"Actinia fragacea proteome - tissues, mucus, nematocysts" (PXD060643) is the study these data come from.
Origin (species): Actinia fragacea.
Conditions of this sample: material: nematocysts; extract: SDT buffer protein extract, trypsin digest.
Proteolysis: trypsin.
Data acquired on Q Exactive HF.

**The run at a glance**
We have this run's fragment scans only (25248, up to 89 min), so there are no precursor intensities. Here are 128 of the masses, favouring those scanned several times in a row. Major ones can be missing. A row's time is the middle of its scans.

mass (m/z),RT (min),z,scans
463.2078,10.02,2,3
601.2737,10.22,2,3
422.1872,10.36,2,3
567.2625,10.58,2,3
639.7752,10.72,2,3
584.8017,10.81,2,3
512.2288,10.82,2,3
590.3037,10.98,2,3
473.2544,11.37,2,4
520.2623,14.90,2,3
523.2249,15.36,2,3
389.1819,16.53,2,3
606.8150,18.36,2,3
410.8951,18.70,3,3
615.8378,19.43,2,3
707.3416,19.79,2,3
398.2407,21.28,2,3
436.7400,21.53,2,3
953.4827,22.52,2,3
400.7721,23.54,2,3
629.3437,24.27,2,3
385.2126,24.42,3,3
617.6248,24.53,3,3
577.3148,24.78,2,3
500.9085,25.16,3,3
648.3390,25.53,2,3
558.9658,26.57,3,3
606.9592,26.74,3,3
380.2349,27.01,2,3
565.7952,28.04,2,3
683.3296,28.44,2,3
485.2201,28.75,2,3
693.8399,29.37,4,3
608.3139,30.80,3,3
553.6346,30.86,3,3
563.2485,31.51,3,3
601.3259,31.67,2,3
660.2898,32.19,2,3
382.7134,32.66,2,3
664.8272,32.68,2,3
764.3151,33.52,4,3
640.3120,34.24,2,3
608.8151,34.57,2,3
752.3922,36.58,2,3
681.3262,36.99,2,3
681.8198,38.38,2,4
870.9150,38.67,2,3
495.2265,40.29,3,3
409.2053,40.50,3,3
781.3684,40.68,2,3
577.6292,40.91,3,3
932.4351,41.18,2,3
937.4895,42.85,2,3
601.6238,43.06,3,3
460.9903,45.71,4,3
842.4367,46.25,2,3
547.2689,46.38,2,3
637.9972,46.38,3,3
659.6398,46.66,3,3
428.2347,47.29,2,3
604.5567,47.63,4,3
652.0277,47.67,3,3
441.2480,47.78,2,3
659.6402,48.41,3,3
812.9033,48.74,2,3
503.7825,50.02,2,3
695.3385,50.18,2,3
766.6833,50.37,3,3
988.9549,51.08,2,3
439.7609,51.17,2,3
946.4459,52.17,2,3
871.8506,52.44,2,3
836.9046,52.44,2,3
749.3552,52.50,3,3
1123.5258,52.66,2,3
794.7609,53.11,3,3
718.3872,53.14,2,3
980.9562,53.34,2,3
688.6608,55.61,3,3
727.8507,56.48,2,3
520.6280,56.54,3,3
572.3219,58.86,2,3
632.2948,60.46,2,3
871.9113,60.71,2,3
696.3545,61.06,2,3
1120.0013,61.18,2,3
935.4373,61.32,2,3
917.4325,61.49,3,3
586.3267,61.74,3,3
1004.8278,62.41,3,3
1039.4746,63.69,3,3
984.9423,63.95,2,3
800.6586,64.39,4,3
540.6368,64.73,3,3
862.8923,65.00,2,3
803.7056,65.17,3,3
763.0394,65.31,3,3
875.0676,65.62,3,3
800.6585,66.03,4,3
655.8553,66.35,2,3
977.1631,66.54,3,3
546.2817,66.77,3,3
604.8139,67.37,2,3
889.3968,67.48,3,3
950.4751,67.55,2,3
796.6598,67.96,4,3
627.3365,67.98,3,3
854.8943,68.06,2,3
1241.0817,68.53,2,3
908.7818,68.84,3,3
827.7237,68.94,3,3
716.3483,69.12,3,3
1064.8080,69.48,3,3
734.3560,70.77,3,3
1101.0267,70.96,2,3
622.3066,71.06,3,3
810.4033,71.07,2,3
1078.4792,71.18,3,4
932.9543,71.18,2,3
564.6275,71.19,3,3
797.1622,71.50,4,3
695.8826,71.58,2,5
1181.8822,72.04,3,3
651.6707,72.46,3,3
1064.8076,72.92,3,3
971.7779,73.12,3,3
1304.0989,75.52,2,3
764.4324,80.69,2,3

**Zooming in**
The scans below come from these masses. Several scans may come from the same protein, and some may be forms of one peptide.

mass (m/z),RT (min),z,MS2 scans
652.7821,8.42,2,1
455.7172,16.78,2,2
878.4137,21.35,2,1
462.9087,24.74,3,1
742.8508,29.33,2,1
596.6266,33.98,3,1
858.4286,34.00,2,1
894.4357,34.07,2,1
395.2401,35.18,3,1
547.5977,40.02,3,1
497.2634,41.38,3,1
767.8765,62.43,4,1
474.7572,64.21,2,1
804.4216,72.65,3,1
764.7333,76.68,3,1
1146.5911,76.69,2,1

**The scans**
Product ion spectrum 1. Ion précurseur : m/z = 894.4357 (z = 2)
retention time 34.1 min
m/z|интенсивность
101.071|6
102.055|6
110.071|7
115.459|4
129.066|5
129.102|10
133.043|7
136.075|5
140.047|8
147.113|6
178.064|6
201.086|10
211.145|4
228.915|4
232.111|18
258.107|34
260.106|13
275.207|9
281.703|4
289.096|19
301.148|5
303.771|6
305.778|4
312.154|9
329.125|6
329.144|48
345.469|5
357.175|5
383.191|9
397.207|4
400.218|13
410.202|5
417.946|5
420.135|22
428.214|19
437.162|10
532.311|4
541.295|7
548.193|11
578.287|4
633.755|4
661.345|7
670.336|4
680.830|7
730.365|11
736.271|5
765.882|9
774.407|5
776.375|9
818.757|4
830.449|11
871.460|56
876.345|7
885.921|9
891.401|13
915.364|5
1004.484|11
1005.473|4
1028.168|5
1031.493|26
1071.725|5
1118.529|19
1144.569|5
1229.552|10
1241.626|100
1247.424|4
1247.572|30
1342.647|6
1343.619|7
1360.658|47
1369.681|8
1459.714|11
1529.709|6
Likeliest peptide: AGEAVLENLDDEQEKK (confidence 0.99)
Protein: Nesprin-1-like (LOC116308019, A0A6P8J3K3, Actinia tenebrosa)
Peak annotations: 147.113 (y1), 275.207 (y2), 532.311 (y4), 661.345 (y5), 776.375 (y6), 891.401 (y7), 1004.484 (y8), 1118.529 (y9), 1247.572 (y10), 1360.658 (y11), 680.830 (y11^2), 1459.714 (y12), 730.365 (y12^2), 765.882 (y13^2), 129.066 (b2), 258.107 (b3), 329.144 (b4), 428.214 (b5), 541.295 (b6), 670.336 (b7), 129.102 (y1-H2O), 1229.552 (y10-H2O), 1342.647 (y11-H2O), 1343.619 (y11-NH3), 410.202 (b5-H2O), 101.071 (a2), 301.148 (a4), 400.218 (a5), 885.921 (p-NH3^2), 201.086 (internal EA), 357.175 (internal LEN), 102.055 (imm(E))

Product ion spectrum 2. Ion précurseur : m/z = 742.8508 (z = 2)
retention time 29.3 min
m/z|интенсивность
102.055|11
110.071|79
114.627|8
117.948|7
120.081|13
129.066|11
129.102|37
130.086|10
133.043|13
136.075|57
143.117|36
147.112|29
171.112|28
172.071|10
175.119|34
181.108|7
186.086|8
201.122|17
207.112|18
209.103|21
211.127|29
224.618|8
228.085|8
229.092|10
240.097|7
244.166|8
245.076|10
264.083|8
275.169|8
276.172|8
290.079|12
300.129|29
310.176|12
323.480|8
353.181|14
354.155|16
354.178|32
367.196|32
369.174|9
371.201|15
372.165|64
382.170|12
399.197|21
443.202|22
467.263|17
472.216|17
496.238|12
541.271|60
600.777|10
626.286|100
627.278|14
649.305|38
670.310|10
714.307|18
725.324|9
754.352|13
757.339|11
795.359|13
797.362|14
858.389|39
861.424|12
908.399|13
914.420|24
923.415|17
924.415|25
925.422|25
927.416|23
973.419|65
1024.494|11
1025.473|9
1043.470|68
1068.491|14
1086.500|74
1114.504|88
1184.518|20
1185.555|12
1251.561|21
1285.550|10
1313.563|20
Likeliest peptide: AGGNVLDTSEPGPDR (confidence 0.99)
Protein: Nesprin-1-like (LOC116308019, A0A6P8J3K3, Actinia tenebrosa)
Peak annotations: 175.119 (y1), 541.271 (y5), 670.310 (y6), 757.339 (y7), 858.389 (y8), 973.419 (y9), 1086.500 (y10), 1185.555 (y11), 129.066 (b2), 186.086 (b3), 300.129 (b4), 399.197 (b5), 1068.491 (y10-H2O), 382.170 (b5-NH3), 371.201 (a5), 229.092 (internal GGN), 102.055 (imm(E))

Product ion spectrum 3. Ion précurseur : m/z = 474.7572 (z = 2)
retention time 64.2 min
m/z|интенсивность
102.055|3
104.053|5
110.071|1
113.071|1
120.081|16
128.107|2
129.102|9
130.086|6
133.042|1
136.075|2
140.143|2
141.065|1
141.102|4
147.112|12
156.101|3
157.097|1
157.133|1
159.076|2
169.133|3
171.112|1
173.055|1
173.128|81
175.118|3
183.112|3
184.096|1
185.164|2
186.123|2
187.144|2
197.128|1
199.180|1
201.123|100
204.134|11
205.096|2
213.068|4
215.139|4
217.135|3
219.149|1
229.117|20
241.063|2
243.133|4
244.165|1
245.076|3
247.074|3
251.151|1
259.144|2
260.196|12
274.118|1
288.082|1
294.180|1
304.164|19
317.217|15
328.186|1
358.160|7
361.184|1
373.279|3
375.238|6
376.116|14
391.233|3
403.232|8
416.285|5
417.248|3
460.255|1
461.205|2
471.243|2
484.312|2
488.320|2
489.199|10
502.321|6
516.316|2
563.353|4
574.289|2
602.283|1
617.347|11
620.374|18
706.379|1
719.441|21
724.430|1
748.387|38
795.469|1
Likeliest peptide: SLMDELLK (confidence 0.98)
Protein: Nesprin-1-like (LOC116308019, A0A6P8J3K3, Actinia tenebrosa)
Peak annotations: 147.112 (y1), 260.196 (y2), 373.279 (y3), 502.321 (y4), 617.347 (y5), 748.387 (y6), 201.123 (b2), 129.102 (y1-H2O), 130.086 (y1-NH3), 484.312 (y4-H2O), 183.112 (b2-H2O), 173.128 (a2), 304.164 (a3), 215.139 (internal EL-CO), 243.133 (internal EL), 245.076 (internal DE), 247.074 (internal MD), 358.160 (internal DEL), 376.116 (internal MDE), 471.243 (internal DELL), 489.199 (internal LMDE), 102.055 (imm(E)), 104.053 (imm(M))
Likely also present: DIVGFVIGK (2+), giving 204.134 (y2), 229.117 (b2), 317.217 (y3), 328.186 (b3), 416.285 (y4), 563.353 (y5), 620.374 (y6), 719.441 (y7)

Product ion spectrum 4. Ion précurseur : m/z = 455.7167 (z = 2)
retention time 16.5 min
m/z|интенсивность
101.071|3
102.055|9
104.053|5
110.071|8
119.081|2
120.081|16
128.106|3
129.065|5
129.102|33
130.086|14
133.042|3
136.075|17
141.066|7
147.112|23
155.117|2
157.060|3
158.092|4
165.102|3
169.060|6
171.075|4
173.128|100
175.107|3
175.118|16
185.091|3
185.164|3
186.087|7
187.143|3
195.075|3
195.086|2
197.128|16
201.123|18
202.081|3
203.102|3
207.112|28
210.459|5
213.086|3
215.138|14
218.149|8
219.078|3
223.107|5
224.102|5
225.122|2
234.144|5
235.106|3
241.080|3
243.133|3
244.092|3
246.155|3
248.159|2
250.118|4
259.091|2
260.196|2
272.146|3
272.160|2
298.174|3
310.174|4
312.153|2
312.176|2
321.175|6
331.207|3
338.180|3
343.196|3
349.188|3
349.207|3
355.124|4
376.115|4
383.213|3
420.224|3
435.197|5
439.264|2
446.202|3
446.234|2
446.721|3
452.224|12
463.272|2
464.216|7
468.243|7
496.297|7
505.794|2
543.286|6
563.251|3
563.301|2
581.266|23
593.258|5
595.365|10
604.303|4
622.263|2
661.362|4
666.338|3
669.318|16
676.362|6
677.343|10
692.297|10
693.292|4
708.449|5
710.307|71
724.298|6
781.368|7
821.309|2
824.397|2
Likeliest peptide: SLEENYR (confidence 0.99)
Protein: Nesprin-1-like (LOC116308019, A0A6P8J3K3, Actinia tenebrosa)
Peak annotations: 175.118 (y1), 338.180 (y2), 452.224 (y3), 581.266 (y4), 710.307 (y5), 201.123 (b2), 158.092 (y1-NH3), 435.197 (y3-NH3), 563.251 (y4-H2O), 692.297 (y5-H2O), 312.153 (b3-H2O), 173.128 (a2), 102.055 (imm(E)), 136.075 (imm(Y))

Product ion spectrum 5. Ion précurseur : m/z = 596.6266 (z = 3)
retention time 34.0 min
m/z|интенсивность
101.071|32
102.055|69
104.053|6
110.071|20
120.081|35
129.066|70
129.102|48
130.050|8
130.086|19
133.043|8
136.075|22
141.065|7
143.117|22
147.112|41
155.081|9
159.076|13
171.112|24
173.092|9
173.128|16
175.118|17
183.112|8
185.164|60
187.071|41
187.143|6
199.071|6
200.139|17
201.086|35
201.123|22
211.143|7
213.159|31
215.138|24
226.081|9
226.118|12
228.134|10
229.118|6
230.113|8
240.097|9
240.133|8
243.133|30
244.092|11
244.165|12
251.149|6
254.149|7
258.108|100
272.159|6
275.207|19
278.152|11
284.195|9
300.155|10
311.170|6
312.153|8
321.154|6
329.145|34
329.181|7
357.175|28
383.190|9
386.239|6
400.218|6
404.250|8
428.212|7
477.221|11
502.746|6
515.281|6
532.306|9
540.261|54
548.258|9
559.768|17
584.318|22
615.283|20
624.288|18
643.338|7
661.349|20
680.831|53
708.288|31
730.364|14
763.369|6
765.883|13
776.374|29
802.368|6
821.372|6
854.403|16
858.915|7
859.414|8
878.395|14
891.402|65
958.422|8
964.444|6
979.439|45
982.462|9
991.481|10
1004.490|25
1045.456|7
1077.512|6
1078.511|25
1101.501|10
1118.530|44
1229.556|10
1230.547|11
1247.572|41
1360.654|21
Same neutral mass as scan 1, in a different charge state and at about the same time. Shared peaks include that scan's y7, y8, y9, y10, y11, y11^2, y12^2 and y13^2.
Likeliest peptide: AGEAVLENLDDEQEKK (confidence 0.99)
Protein: Nesprin-1-like (LOC116308019, A0A6P8J3K3, Actinia tenebrosa)
Peak annotations: 147.112 (y1), 275.207 (y2), 404.250 (y3), 532.306 (y4), 661.349 (y5), 776.374 (y6), 891.402 (y7), 1004.490 (y8), 502.746 (y8^2), 1118.530 (y9), 559.768 (y9^2), 1247.572 (y10), 624.288 (y10^2), 1360.654 (y11), 680.831 (y11^2), 730.364 (y12^2), 765.883 (y13^2), 858.915 (y15^2), 129.066 (b2), 258.108 (b3), 329.145 (b4), 428.212 (b5), 129.102 (y1-H2O), 130.086 (y1-NH3), 386.239 (y3-H2O), 515.281 (y4-NH3), 643.338 (y5-H2O), 1101.501 (y9-NH3), 1229.556 (y10-H2O), 1230.547 (y10-NH3), 615.283 (y10-H2O^2), 240.097 (b3-H2O), 101.071 (a2), 230.113 (a3), 400.218 (a5), 143.117 (internal AV-CO), 159.076 (internal GE-CO), 171.112 (internal AV), 173.092 (internal EA-CO), 185.164 (internal VL-CO), 187.071 (internal GE), 200.139 (internal NL-CO), 201.086 (internal EA), 201.123 (internal LD-CO), 213.159 (internal VL), 215.138 (internal LE-CO), 226.081 (internal EN-H2O), 228.134 (internal NL), 229.118 (internal LD), 243.133 (internal LE), 244.092 (internal EN), 284.195 (internal AVL), 300.155 (internal EAV), 357.175 (internal LEN), 102.055 (imm(E)), 859.414 (y15^2+i)

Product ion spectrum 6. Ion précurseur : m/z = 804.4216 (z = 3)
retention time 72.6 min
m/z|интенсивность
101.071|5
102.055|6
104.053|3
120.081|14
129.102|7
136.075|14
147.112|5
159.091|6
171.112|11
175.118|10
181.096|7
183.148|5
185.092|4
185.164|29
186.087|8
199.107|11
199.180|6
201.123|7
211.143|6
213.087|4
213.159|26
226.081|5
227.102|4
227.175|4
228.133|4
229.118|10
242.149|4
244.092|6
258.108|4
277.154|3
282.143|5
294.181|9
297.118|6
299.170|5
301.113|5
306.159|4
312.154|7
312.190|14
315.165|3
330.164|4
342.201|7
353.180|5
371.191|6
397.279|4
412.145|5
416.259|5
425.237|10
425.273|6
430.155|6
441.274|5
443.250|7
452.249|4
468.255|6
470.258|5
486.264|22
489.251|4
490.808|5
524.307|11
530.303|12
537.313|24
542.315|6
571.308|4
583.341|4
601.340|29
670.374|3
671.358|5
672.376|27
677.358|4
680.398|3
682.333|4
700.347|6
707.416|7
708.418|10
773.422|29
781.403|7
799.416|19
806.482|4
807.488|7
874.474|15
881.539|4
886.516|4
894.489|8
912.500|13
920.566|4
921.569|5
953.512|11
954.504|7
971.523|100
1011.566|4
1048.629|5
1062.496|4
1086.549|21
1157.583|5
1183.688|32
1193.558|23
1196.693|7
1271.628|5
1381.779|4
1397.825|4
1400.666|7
Likeliest peptide: IVETVEQLVENADPTTAANLQR (confidence 0.99)
Protein: Nesprin-1-like (LOC116308019, A0A6P8J3K3, Actinia tenebrosa)
Peak annotations: 175.118 (y1), 416.259 (y3), 530.303 (y4), 601.340 (y5), 672.376 (y6), 773.422 (y7), 874.474 (y8), 971.523 (y9), 486.264 (y9^2), 1086.549 (y10), 1157.583 (y11), 1271.628 (y12), 1400.666 (y13), 213.159 (b2), 342.201 (b3), 443.250 (b4), 542.315 (b5), 671.358 (b6), 799.416 (b7), 912.500 (b8), 1011.566 (b9), 953.512 (y9-H2O), 954.504 (y9-NH3), 425.237 (b4-H2O), 524.307 (b5-H2O), 781.403 (b7-H2O), 894.489 (b8-H2O), 185.164 (a2), 171.112 (internal PT-CO), 181.096 (internal PT-H2O), 185.092 (internal DP-CO), 186.087 (internal NA), 199.107 (internal PT), 201.123 (internal TV), 213.087 (internal DP), 226.081 (internal EN-H2O), 228.133 (internal NL), 229.118 (internal VE), 242.149 (internal QL), 244.092 (internal EN), 258.108 (internal EQ), 299.170 (internal ANL), 301.113 (internal NAD), 312.154 (internal VET-H2O), 330.164 (internal VET), 353.180 (internal EQL-H2O), 371.191 (internal EQL), 430.155 (internal ENAD), 470.258 (internal VEQL), 101.071 (imm(Q)), 102.055 (imm(E))

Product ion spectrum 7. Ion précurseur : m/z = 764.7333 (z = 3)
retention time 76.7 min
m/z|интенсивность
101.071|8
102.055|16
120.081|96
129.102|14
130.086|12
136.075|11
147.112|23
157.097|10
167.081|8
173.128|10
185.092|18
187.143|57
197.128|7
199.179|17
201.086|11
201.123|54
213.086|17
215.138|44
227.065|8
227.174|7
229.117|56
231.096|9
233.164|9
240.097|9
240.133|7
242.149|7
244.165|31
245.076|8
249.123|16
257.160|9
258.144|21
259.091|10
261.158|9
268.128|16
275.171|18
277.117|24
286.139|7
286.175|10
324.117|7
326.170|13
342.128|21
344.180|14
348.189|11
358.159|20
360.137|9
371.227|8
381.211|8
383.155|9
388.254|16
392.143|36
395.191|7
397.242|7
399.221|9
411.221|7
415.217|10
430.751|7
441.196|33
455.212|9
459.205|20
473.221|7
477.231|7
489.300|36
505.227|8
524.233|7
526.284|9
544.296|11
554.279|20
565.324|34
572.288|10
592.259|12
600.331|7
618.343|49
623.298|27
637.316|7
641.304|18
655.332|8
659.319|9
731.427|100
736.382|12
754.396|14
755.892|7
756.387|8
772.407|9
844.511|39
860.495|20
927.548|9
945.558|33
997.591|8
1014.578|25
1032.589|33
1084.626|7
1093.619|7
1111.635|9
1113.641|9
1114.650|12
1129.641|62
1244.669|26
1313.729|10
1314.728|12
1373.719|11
Likeliest peptide: VEETISLFEDPSTILETLQK (confidence 0.99)
Protein: Nesprin-1-like (LOC116308019, A0A6P8J3K3, Actinia tenebrosa)
Peak annotations: 147.112 (y1), 275.171 (y2), 388.254 (y3), 489.300 (y4), 618.343 (y5), 731.427 (y6), 844.511 (y7), 945.558 (y8), 1032.589 (y9), 1129.641 (y10), 565.324 (y10^2), 1244.669 (y11), 1373.719 (y12), 229.117 (b2), 358.159 (b3), 459.205 (b4), 572.288 (b5), 659.319 (b6), 772.407 (b7), 129.102 (y1-H2O), 130.086 (y1-NH3), 257.160 (y2-H2O), 258.144 (y2-NH3), 371.227 (y3-NH3), 600.331 (y5-H2O), 927.548 (y8-H2O), 1014.578 (y9-H2O), 1111.635 (y10-H2O), 441.196 (b4-H2O), 554.279 (b5-H2O), 754.396 (b7-H2O), 201.123 (a2), 544.296 (a5), 157.097 (internal PS-CO), 167.081 (internal PS-H2O), 185.092 (internal PS), 187.143 (internal TI-CO), 197.128 (internal TI-H2O), 199.179 (internal IL-CO), 213.086 (internal DP), 215.138 (internal TI), 227.065 (internal ED-H2O), 227.174 (internal IL), 231.096 (internal ET), 233.164 (internal LF-CO), 242.149 (internal LQ), 245.076 (internal ED), 249.123 (internal FE-CO), 259.091 (internal EE), 261.158 (internal LF), 268.128 (internal PST-H2O), 277.117 (internal FE), 286.139 (internal PST), 324.117 (internal EDP-H2O), 326.170 (internal ETI-H2O), 342.128 (internal EDP), 344.180 (internal ETI), 348.189 (internal SLF), 360.137 (internal EET), 392.143 (internal FED), 399.221 (internal PSTI), 473.221 (internal EETI), 477.231 (internal SLFE), 505.227 (internal LFED), 101.071 (imm(Q)), 102.055 (imm(E)), 120.081 (imm(F))

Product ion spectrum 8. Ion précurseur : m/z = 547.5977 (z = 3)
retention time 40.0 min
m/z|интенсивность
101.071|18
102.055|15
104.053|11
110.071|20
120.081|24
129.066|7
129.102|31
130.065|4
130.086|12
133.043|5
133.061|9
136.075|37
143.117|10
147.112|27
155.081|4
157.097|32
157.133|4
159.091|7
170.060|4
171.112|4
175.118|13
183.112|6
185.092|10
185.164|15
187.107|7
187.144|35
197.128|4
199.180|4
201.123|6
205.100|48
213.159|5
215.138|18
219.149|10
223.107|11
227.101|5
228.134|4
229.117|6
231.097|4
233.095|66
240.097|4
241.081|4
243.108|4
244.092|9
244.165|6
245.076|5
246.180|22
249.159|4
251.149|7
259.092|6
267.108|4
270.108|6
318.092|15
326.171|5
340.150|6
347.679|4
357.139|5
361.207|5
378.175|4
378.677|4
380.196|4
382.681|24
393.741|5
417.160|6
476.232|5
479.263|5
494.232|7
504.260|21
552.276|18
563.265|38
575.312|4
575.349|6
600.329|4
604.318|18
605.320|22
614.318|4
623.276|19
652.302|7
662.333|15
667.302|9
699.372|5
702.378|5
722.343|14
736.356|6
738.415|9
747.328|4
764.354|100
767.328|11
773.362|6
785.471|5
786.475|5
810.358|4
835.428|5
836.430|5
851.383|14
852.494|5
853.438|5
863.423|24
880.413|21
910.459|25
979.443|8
Likeliest peptide: no confident match

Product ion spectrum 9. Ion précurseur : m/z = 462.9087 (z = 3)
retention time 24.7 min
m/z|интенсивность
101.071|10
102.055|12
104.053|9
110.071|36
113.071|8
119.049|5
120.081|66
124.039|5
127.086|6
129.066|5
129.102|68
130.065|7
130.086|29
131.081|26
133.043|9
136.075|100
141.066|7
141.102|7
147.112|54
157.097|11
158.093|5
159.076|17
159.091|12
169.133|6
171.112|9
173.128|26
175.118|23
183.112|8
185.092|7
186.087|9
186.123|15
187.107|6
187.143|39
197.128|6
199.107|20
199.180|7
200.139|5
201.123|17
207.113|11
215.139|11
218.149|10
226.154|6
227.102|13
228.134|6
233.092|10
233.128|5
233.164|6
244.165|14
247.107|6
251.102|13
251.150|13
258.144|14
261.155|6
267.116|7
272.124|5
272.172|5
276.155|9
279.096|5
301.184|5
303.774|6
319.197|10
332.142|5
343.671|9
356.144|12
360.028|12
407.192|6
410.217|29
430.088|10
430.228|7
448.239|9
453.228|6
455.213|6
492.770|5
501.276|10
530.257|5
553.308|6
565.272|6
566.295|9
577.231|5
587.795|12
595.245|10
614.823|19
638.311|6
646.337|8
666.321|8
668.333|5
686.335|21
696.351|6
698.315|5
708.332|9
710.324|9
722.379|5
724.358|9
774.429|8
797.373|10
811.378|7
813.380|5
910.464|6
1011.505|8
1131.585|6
Likeliest peptide: ASPEEVKEQLEK (confidence 0.99)
Protein: Nesprin-1-like (LOC116308019, A0A6P8J3K3, Actinia tenebrosa)
Peak annotations: 147.112 (y1), 276.155 (y2), 646.337 (y5), 774.429 (y6), 1131.585 (y9), 566.295 (y9^2), 614.823 (y10^2), 410.217 (y10^3), 159.076 (b2), 129.102 (y1-H2O), 130.086 (y1-NH3), 258.144 (y2-H2O), 492.770 (y8-H2O^2), 141.066 (b2-H2O), 131.081 (a2), 228.134 (a3), 101.071 (imm(Q)), 102.055 (imm(E))

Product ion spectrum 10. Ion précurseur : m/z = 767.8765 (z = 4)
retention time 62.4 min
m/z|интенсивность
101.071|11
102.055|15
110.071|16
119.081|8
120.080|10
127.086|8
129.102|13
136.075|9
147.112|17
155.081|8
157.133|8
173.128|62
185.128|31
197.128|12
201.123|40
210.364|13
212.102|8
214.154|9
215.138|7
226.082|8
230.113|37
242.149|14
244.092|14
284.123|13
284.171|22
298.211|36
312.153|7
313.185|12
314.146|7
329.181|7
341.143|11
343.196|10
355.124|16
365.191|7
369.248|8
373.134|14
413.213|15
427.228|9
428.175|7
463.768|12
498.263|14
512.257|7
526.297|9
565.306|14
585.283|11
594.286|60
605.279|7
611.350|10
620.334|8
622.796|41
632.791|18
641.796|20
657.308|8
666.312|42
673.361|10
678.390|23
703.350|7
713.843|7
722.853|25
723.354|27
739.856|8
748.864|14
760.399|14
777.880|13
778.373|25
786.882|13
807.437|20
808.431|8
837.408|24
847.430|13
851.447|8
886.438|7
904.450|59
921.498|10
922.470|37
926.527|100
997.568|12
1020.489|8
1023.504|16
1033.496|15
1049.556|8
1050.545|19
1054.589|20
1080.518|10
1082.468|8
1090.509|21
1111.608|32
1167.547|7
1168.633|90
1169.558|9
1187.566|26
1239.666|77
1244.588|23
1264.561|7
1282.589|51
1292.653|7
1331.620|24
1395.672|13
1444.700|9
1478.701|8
Likeliest peptide: SLINHIEDTGSDLTQLSGPGEGSSFIEHK (confidence 0.99)
Protein: Nesprin-1-like (LOC116308019, A0A6P8J3K3, Actinia tenebrosa)
Peak annotations: 147.112 (y1), 284.171 (y2), 413.213 (y3), 526.297 (y4), 673.361 (y5), 760.399 (y6), 847.430 (y7), 904.450 (y8), 1033.496 (y9), 1090.509 (y10), 1187.566 (y11), 594.286 (y11^2), 1244.588 (y12), 622.796 (y12^2), 1331.620 (y13), 666.312 (y13^2), 1444.700 (y14), 722.853 (y14^2), 786.882 (y15^2), 837.408 (y16^2), 201.123 (b2), 565.306 (b5), 678.390 (b6), 807.437 (b7), 1023.504 (b9), 512.257 (b9^2), 1282.589 (b12), 641.796 (b12^2), 1395.672 (b13), 748.864 (b14^2), 129.102 (y1-H2O), 886.438 (y8-H2O), 1169.558 (y11-H2O), 585.283 (y11-H2O^2), 657.308 (y13-H2O^2), 713.843 (y14-H2O^2), 777.880 (y15-H2O^2), 778.373 (y15-NH3^2), 632.791 (b12-H2O^2), 1478.701 (b14-H2O), 739.856 (b14-H2O^2), 173.128 (a2), 127.086 (internal GP-CO), 155.081 (internal GP), 197.128 (internal LT-H2O), 212.102 (internal GPG), 214.154 (internal QL-CO), 215.138 (internal LT), 226.082 (internal GEG-H2O), 230.113 (internal TQ), 242.149 (internal QL), 244.092 (internal GEG), 284.123 (internal PGE), 329.181 (internal QLS), 341.143 (internal GPGE), 343.196 (internal LTQ), 365.191 (internal INH), 428.175 (internal PGEGS), 101.071 (imm(Q)), 102.055 (imm(E)), 110.071 (imm(H)), 120.080 (imm(F)), 723.354 (y14^2+i)

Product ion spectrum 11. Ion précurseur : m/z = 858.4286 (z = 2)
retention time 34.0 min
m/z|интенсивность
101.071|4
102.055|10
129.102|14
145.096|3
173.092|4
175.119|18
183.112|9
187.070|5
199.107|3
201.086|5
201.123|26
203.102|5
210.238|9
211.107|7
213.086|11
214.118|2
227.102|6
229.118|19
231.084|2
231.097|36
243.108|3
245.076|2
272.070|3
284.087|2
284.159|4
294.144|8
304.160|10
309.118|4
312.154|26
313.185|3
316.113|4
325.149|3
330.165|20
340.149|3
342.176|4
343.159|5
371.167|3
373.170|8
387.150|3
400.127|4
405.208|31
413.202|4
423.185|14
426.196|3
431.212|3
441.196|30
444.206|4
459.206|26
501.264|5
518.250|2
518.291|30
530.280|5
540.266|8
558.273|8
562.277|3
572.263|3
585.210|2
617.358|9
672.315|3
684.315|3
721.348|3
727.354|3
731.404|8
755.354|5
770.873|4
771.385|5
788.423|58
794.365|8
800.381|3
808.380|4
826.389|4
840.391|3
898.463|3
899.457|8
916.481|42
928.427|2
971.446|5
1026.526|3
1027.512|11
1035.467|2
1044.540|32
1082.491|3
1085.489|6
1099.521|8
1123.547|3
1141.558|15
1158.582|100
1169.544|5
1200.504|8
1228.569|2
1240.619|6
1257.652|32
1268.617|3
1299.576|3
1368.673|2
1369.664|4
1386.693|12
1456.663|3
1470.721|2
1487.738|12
Likeliest peptide: EVTEVNQQGNVLTER (confidence 0.99)
Protein: Nesprin-1-like (LOC116308019, A0A6P8J3K3, Actinia tenebrosa)
Peak annotations: 175.119 (y1), 304.160 (y2), 405.208 (y3), 518.291 (y4), 617.358 (y5), 731.404 (y6), 788.423 (y7), 916.481 (y8), 1044.540 (y9), 1158.582 (y10), 1257.652 (y11), 1386.693 (y12), 1487.738 (y13), 229.118 (b2), 330.165 (b3), 459.206 (b4), 558.273 (b5), 672.315 (b6), 800.381 (b7), 928.427 (b8), 501.264 (y4-NH3), 898.463 (y8-H2O), 899.457 (y8-NH3), 1026.526 (y9-H2O), 1027.512 (y9-NH3), 1141.558 (y10-NH3), 1240.619 (y11-NH3), 1368.673 (y12-H2O), 1369.664 (y12-NH3), 1470.721 (y13-NH3), 211.107 (b2-H2O), 312.154 (b3-H2O), 441.196 (b4-H2O), 540.266 (b5-H2O), 102.055 (a1), 201.123 (a2), 431.212 (a4), 530.280 (a5), 203.102 (internal TE-CO), 213.086 (internal TE-H2O), 214.118 (internal VN), 231.097 (internal TE), 243.108 (internal NQ), 325.149 (internal EVN-H2O), 342.176 (internal VNQ), 343.159 (internal EVN), 371.167 (internal NQQ), 444.206 (internal TEVN), 101.071 (imm(Q))

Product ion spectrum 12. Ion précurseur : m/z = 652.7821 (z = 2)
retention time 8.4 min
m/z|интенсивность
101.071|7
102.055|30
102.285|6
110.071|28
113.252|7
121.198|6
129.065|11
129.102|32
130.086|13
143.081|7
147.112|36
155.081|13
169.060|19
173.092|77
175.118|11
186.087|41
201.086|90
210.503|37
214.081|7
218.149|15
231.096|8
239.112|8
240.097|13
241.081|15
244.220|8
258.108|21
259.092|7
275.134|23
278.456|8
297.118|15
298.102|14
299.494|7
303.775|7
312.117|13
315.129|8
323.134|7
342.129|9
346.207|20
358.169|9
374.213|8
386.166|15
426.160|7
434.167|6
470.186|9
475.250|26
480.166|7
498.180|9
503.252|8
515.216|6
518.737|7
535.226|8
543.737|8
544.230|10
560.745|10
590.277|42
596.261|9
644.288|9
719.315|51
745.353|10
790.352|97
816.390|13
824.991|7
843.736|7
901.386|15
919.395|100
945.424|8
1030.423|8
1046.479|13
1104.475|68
Likeliest peptide: AEGQEAEDEQAK (confidence 0.99)
Protein: Nesprin-1-like (LOC116308019, A0A6P8J3K3, Actinia tenebrosa)
Peak annotations: 147.112 (y1), 218.149 (y2), 346.207 (y3), 475.250 (y4), 590.277 (y5), 719.315 (y6), 790.352 (y7), 919.395 (y8), 1104.475 (y10), 201.086 (b2), 258.108 (b3), 386.166 (b4), 129.102 (y1-H2O), 130.086 (y1-NH3), 901.386 (y8-H2O), 1030.423 (y9-NH3), 543.737 (y10-H2O^2), 544.230 (y10-NH3^2), 240.097 (b3-H2O), 498.180 (b5-NH3), 173.092 (a2), 358.169 (a4), 186.087 (internal GQ), 297.118 (internal EGQ-H2O), 315.129 (internal EGQ), 101.071 (imm(Q)), 102.055 (imm(E))

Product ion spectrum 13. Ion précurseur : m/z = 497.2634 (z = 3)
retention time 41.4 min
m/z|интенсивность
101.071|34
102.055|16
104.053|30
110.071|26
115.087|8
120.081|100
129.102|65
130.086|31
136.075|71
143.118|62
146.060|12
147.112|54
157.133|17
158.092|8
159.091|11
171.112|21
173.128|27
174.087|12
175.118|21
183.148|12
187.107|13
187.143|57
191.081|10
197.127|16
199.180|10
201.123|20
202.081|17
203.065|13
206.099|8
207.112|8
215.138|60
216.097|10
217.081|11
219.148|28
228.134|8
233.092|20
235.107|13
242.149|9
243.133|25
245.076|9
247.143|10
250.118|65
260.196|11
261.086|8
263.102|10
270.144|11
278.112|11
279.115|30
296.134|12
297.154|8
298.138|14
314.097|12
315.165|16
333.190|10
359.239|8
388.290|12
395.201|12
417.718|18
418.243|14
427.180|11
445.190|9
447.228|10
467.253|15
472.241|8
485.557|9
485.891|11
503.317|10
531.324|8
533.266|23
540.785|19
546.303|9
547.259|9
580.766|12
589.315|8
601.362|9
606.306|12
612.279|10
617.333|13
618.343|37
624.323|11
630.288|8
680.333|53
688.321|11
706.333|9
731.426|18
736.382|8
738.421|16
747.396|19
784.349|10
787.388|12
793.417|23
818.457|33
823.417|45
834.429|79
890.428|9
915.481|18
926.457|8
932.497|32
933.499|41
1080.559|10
Likeliest peptide: LEDSLNSLDDKLK (confidence 0.99)
Protein: Nesprin-1-like (LOC116308019, A0A6P8J3K3, Actinia tenebrosa)
Peak annotations: 147.112 (y1), 260.196 (y2), 388.290 (y3), 503.317 (y4), 618.343 (y5), 731.426 (y6), 818.457 (y7), 932.497 (y8), 624.323 (y11^2), 243.133 (b2), 445.190 (b4), 129.102 (y1-H2O), 130.086 (y1-NH3), 915.481 (y8-NH3), 680.333 (y12-NH3^2), 427.180 (b4-H2O), 215.138 (a2), 297.154 (internal SLN-H2O), 315.165 (internal SLN), 472.241 (internal LDDK), 102.055 (imm(E))

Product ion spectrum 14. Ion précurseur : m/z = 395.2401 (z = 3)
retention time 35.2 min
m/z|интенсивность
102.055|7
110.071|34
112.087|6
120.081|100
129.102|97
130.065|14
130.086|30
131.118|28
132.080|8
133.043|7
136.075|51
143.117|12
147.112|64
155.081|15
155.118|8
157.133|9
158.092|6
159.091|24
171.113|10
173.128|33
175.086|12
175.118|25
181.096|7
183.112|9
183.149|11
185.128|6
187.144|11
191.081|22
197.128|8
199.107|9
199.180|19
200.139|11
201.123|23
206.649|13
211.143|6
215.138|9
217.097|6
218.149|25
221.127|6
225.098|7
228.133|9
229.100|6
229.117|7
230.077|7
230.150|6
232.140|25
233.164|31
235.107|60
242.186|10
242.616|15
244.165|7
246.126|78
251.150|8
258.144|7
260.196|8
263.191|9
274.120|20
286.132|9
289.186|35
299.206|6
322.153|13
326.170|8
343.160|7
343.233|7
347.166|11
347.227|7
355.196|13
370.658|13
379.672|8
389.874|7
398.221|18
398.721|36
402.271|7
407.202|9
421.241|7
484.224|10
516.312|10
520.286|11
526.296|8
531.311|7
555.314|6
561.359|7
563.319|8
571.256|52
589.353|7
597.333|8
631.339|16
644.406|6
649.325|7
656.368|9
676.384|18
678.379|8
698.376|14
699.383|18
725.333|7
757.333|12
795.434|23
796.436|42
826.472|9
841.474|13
Likeliest peptide: IKTPLDNIAAK (confidence 0.90)
Protein: Nesprin-1-like (LOC116308019, A0A6P8J3K3, Actinia tenebrosa)
Peak annotations: 147.112 (y1), 218.149 (y2), 289.186 (y3), 402.271 (y4), 516.312 (y5), 631.339 (y6), 841.474 (y8), 421.241 (y8^2), 242.186 (b2), 343.233 (b3), 129.102 (y1-H2O), 130.086 (y1-NH3), 200.139 (y2-H2O), 201.123 (y2-NH3)
Likely also present: LC[Carbamidomethyl]LPTAHLEK (3+), giving 274.120 (b2), 526.296 (y4), 597.333 (y5), 698.376 (y6), 795.434 (y7)

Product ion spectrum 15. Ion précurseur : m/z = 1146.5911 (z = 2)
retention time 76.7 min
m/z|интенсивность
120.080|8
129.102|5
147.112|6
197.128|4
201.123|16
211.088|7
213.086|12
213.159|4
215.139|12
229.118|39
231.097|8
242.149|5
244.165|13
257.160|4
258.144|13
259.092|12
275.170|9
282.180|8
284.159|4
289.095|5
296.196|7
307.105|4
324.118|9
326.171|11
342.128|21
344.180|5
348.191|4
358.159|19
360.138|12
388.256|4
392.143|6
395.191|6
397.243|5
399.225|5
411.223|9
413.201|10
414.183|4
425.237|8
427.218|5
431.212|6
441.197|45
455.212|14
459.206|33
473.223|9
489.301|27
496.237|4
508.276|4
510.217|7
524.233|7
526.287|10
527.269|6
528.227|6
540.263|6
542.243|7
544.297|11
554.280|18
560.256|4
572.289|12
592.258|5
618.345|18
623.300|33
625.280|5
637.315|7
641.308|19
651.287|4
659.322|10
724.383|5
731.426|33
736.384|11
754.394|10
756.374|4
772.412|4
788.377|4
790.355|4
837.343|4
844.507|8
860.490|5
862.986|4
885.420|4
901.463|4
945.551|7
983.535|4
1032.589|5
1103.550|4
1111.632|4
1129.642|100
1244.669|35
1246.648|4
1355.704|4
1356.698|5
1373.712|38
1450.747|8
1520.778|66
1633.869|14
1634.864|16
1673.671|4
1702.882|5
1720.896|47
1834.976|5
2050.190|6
The same neutral mass as scan 7, at another charge and at about the same time. The peaks in common include scan 7's y5, y6, y7, y8, y9, y10, y11 and y12.
Likeliest peptide: VEETISLFEDPSTILETLQK (confidence 0.99)
Protein: Nesprin-1-like (LOC116308019, A0A6P8J3K3, Actinia tenebrosa)
Peak annotations: 147.112 (y1), 275.170 (y2), 388.256 (y3), 489.301 (y4), 618.345 (y5), 731.426 (y6), 844.507 (y7), 945.551 (y8), 1032.589 (y9), 1129.642 (y10), 1244.669 (y11), 1373.712 (y12), 1520.778 (y13), 1633.869 (y14), 1720.896 (y15), 229.118 (b2), 358.159 (b3), 459.206 (b4), 572.289 (b5), 659.322 (b6), 772.412 (b7), 129.102 (y1-H2O), 257.160 (y2-H2O), 258.144 (y2-NH3), 1111.632 (y10-H2O), 1355.704 (y12-H2O), 1702.882 (y15-H2O), 441.197 (b4-H2O), 554.280 (b5-H2O), 641.308 (b6-H2O), 754.394 (b7-H2O), 901.463 (b8-H2O), 201.123 (a2), 431.212 (a4), 544.297 (a5), 197.128 (internal TI-H2O), 213.086 (internal DP), 215.139 (internal TI), 231.097 (internal ET), 242.149 (internal LQ), 259.092 (internal EE), 324.118 (internal EDP-H2O), 326.171 (internal ETI-H2O), 342.128 (internal EDP), 344.180 (internal ETI), 348.191 (internal SLF), 360.138 (internal EET), 392.143 (internal FED), 399.225 (internal PSTI), 473.223 (internal EETI), 120.080 (imm(F)), 1356.698 (y12-H2O+i), 1634.864 (y14+i)

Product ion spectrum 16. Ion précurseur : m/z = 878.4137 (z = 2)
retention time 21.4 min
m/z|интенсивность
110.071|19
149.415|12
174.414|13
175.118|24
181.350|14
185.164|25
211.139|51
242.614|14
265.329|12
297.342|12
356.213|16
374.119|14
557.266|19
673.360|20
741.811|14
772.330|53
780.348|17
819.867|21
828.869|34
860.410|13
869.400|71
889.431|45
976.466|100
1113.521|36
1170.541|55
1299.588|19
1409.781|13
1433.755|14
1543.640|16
Likeliest peptide: VLDEEGHSSELQQER (confidence 0.99)
Protein: Nesprin-1-like (LOC116308019, A0A6P8J3K3, Actinia tenebrosa)
Peak annotations: 175.118 (y1), 673.360 (y5), 889.431 (y7), 976.466 (y8), 1113.521 (y9), 557.266 (y9^2), 1170.541 (y10), 1299.588 (y11), 1543.640 (y13), 772.330 (y13^2), 828.869 (y14^2), 780.348 (b7), 819.867 (y14-H2O^2), 185.164 (a2), 869.400 (p-H2O^2), 374.119 (internal DEE), 110.071 (imm(H))

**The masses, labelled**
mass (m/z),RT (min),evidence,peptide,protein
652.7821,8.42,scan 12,AEGQEAEDEQAK,Nesprin-1-like (A0A6P8J3K3)
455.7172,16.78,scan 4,SLEENYR,Nesprin-1-like (A0A6P8J3K3)
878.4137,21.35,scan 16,VLDEEGHSSELQQER,Nesprin-1-like (A0A6P8J3K3)
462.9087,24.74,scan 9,ASPEEVKEQLEK,Nesprin-1-like (A0A6P8J3K3)
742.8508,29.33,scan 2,AGGNVLDTSEPGPDR,Nesprin-1-like (A0A6P8J3K3)
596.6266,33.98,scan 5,AGEAVLENLDDEQEKK,Nesprin-1-like (A0A6P8J3K3)
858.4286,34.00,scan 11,EVTEVNQQGNVLTER,Nesprin-1-like (A0A6P8J3K3)
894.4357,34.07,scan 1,AGEAVLENLDDEQEKK,Nesprin-1-like (A0A6P8J3K3)
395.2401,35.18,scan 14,IKTPLDNIAAK,Nesprin-1-like (A0A6P8J3K3)
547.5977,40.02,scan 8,unknown,-
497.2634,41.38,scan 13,LEDSLNSLDDKLK,Nesprin-1-like (A0A6P8J3K3)
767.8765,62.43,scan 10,SLINHIEDTGSDLTQLSGPGEGSSFIEHK,Nesprin-1-like (A0A6P8J3K3)
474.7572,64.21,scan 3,SLMDELLK,Nesprin-1-like (A0A6P8J3K3)
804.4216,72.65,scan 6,IVETVEQLVENADPTTAANLQR,Nesprin-1-like (A0A6P8J3K3)
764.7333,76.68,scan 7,VEETISLFEDPSTILETLQK,Nesprin-1-like (A0A6P8J3K3)
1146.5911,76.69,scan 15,VEETISLFEDPSTILETLQK,Nesprin-1-like (A0A6P8J3K3)

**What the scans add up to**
- Scans 1, 2, 3, 4, 5, 6, 7, 9, 10, 11, 12, 13, 14, 15 and 16: 13 peptides of Nesprin-1-like (LOC116308019, A0A6P8J3K3, Actinia tenebrosa). These scans cover residues 8647-8657, 9172-9186, 9612-9627, 10407-10419, 11116-11127, 11222-11233, 11434-11448, 11461-11489, 11791-11805, 12016-12037, 12084-12103, 12168-12174 and 12508-12515 of its 13081 residues.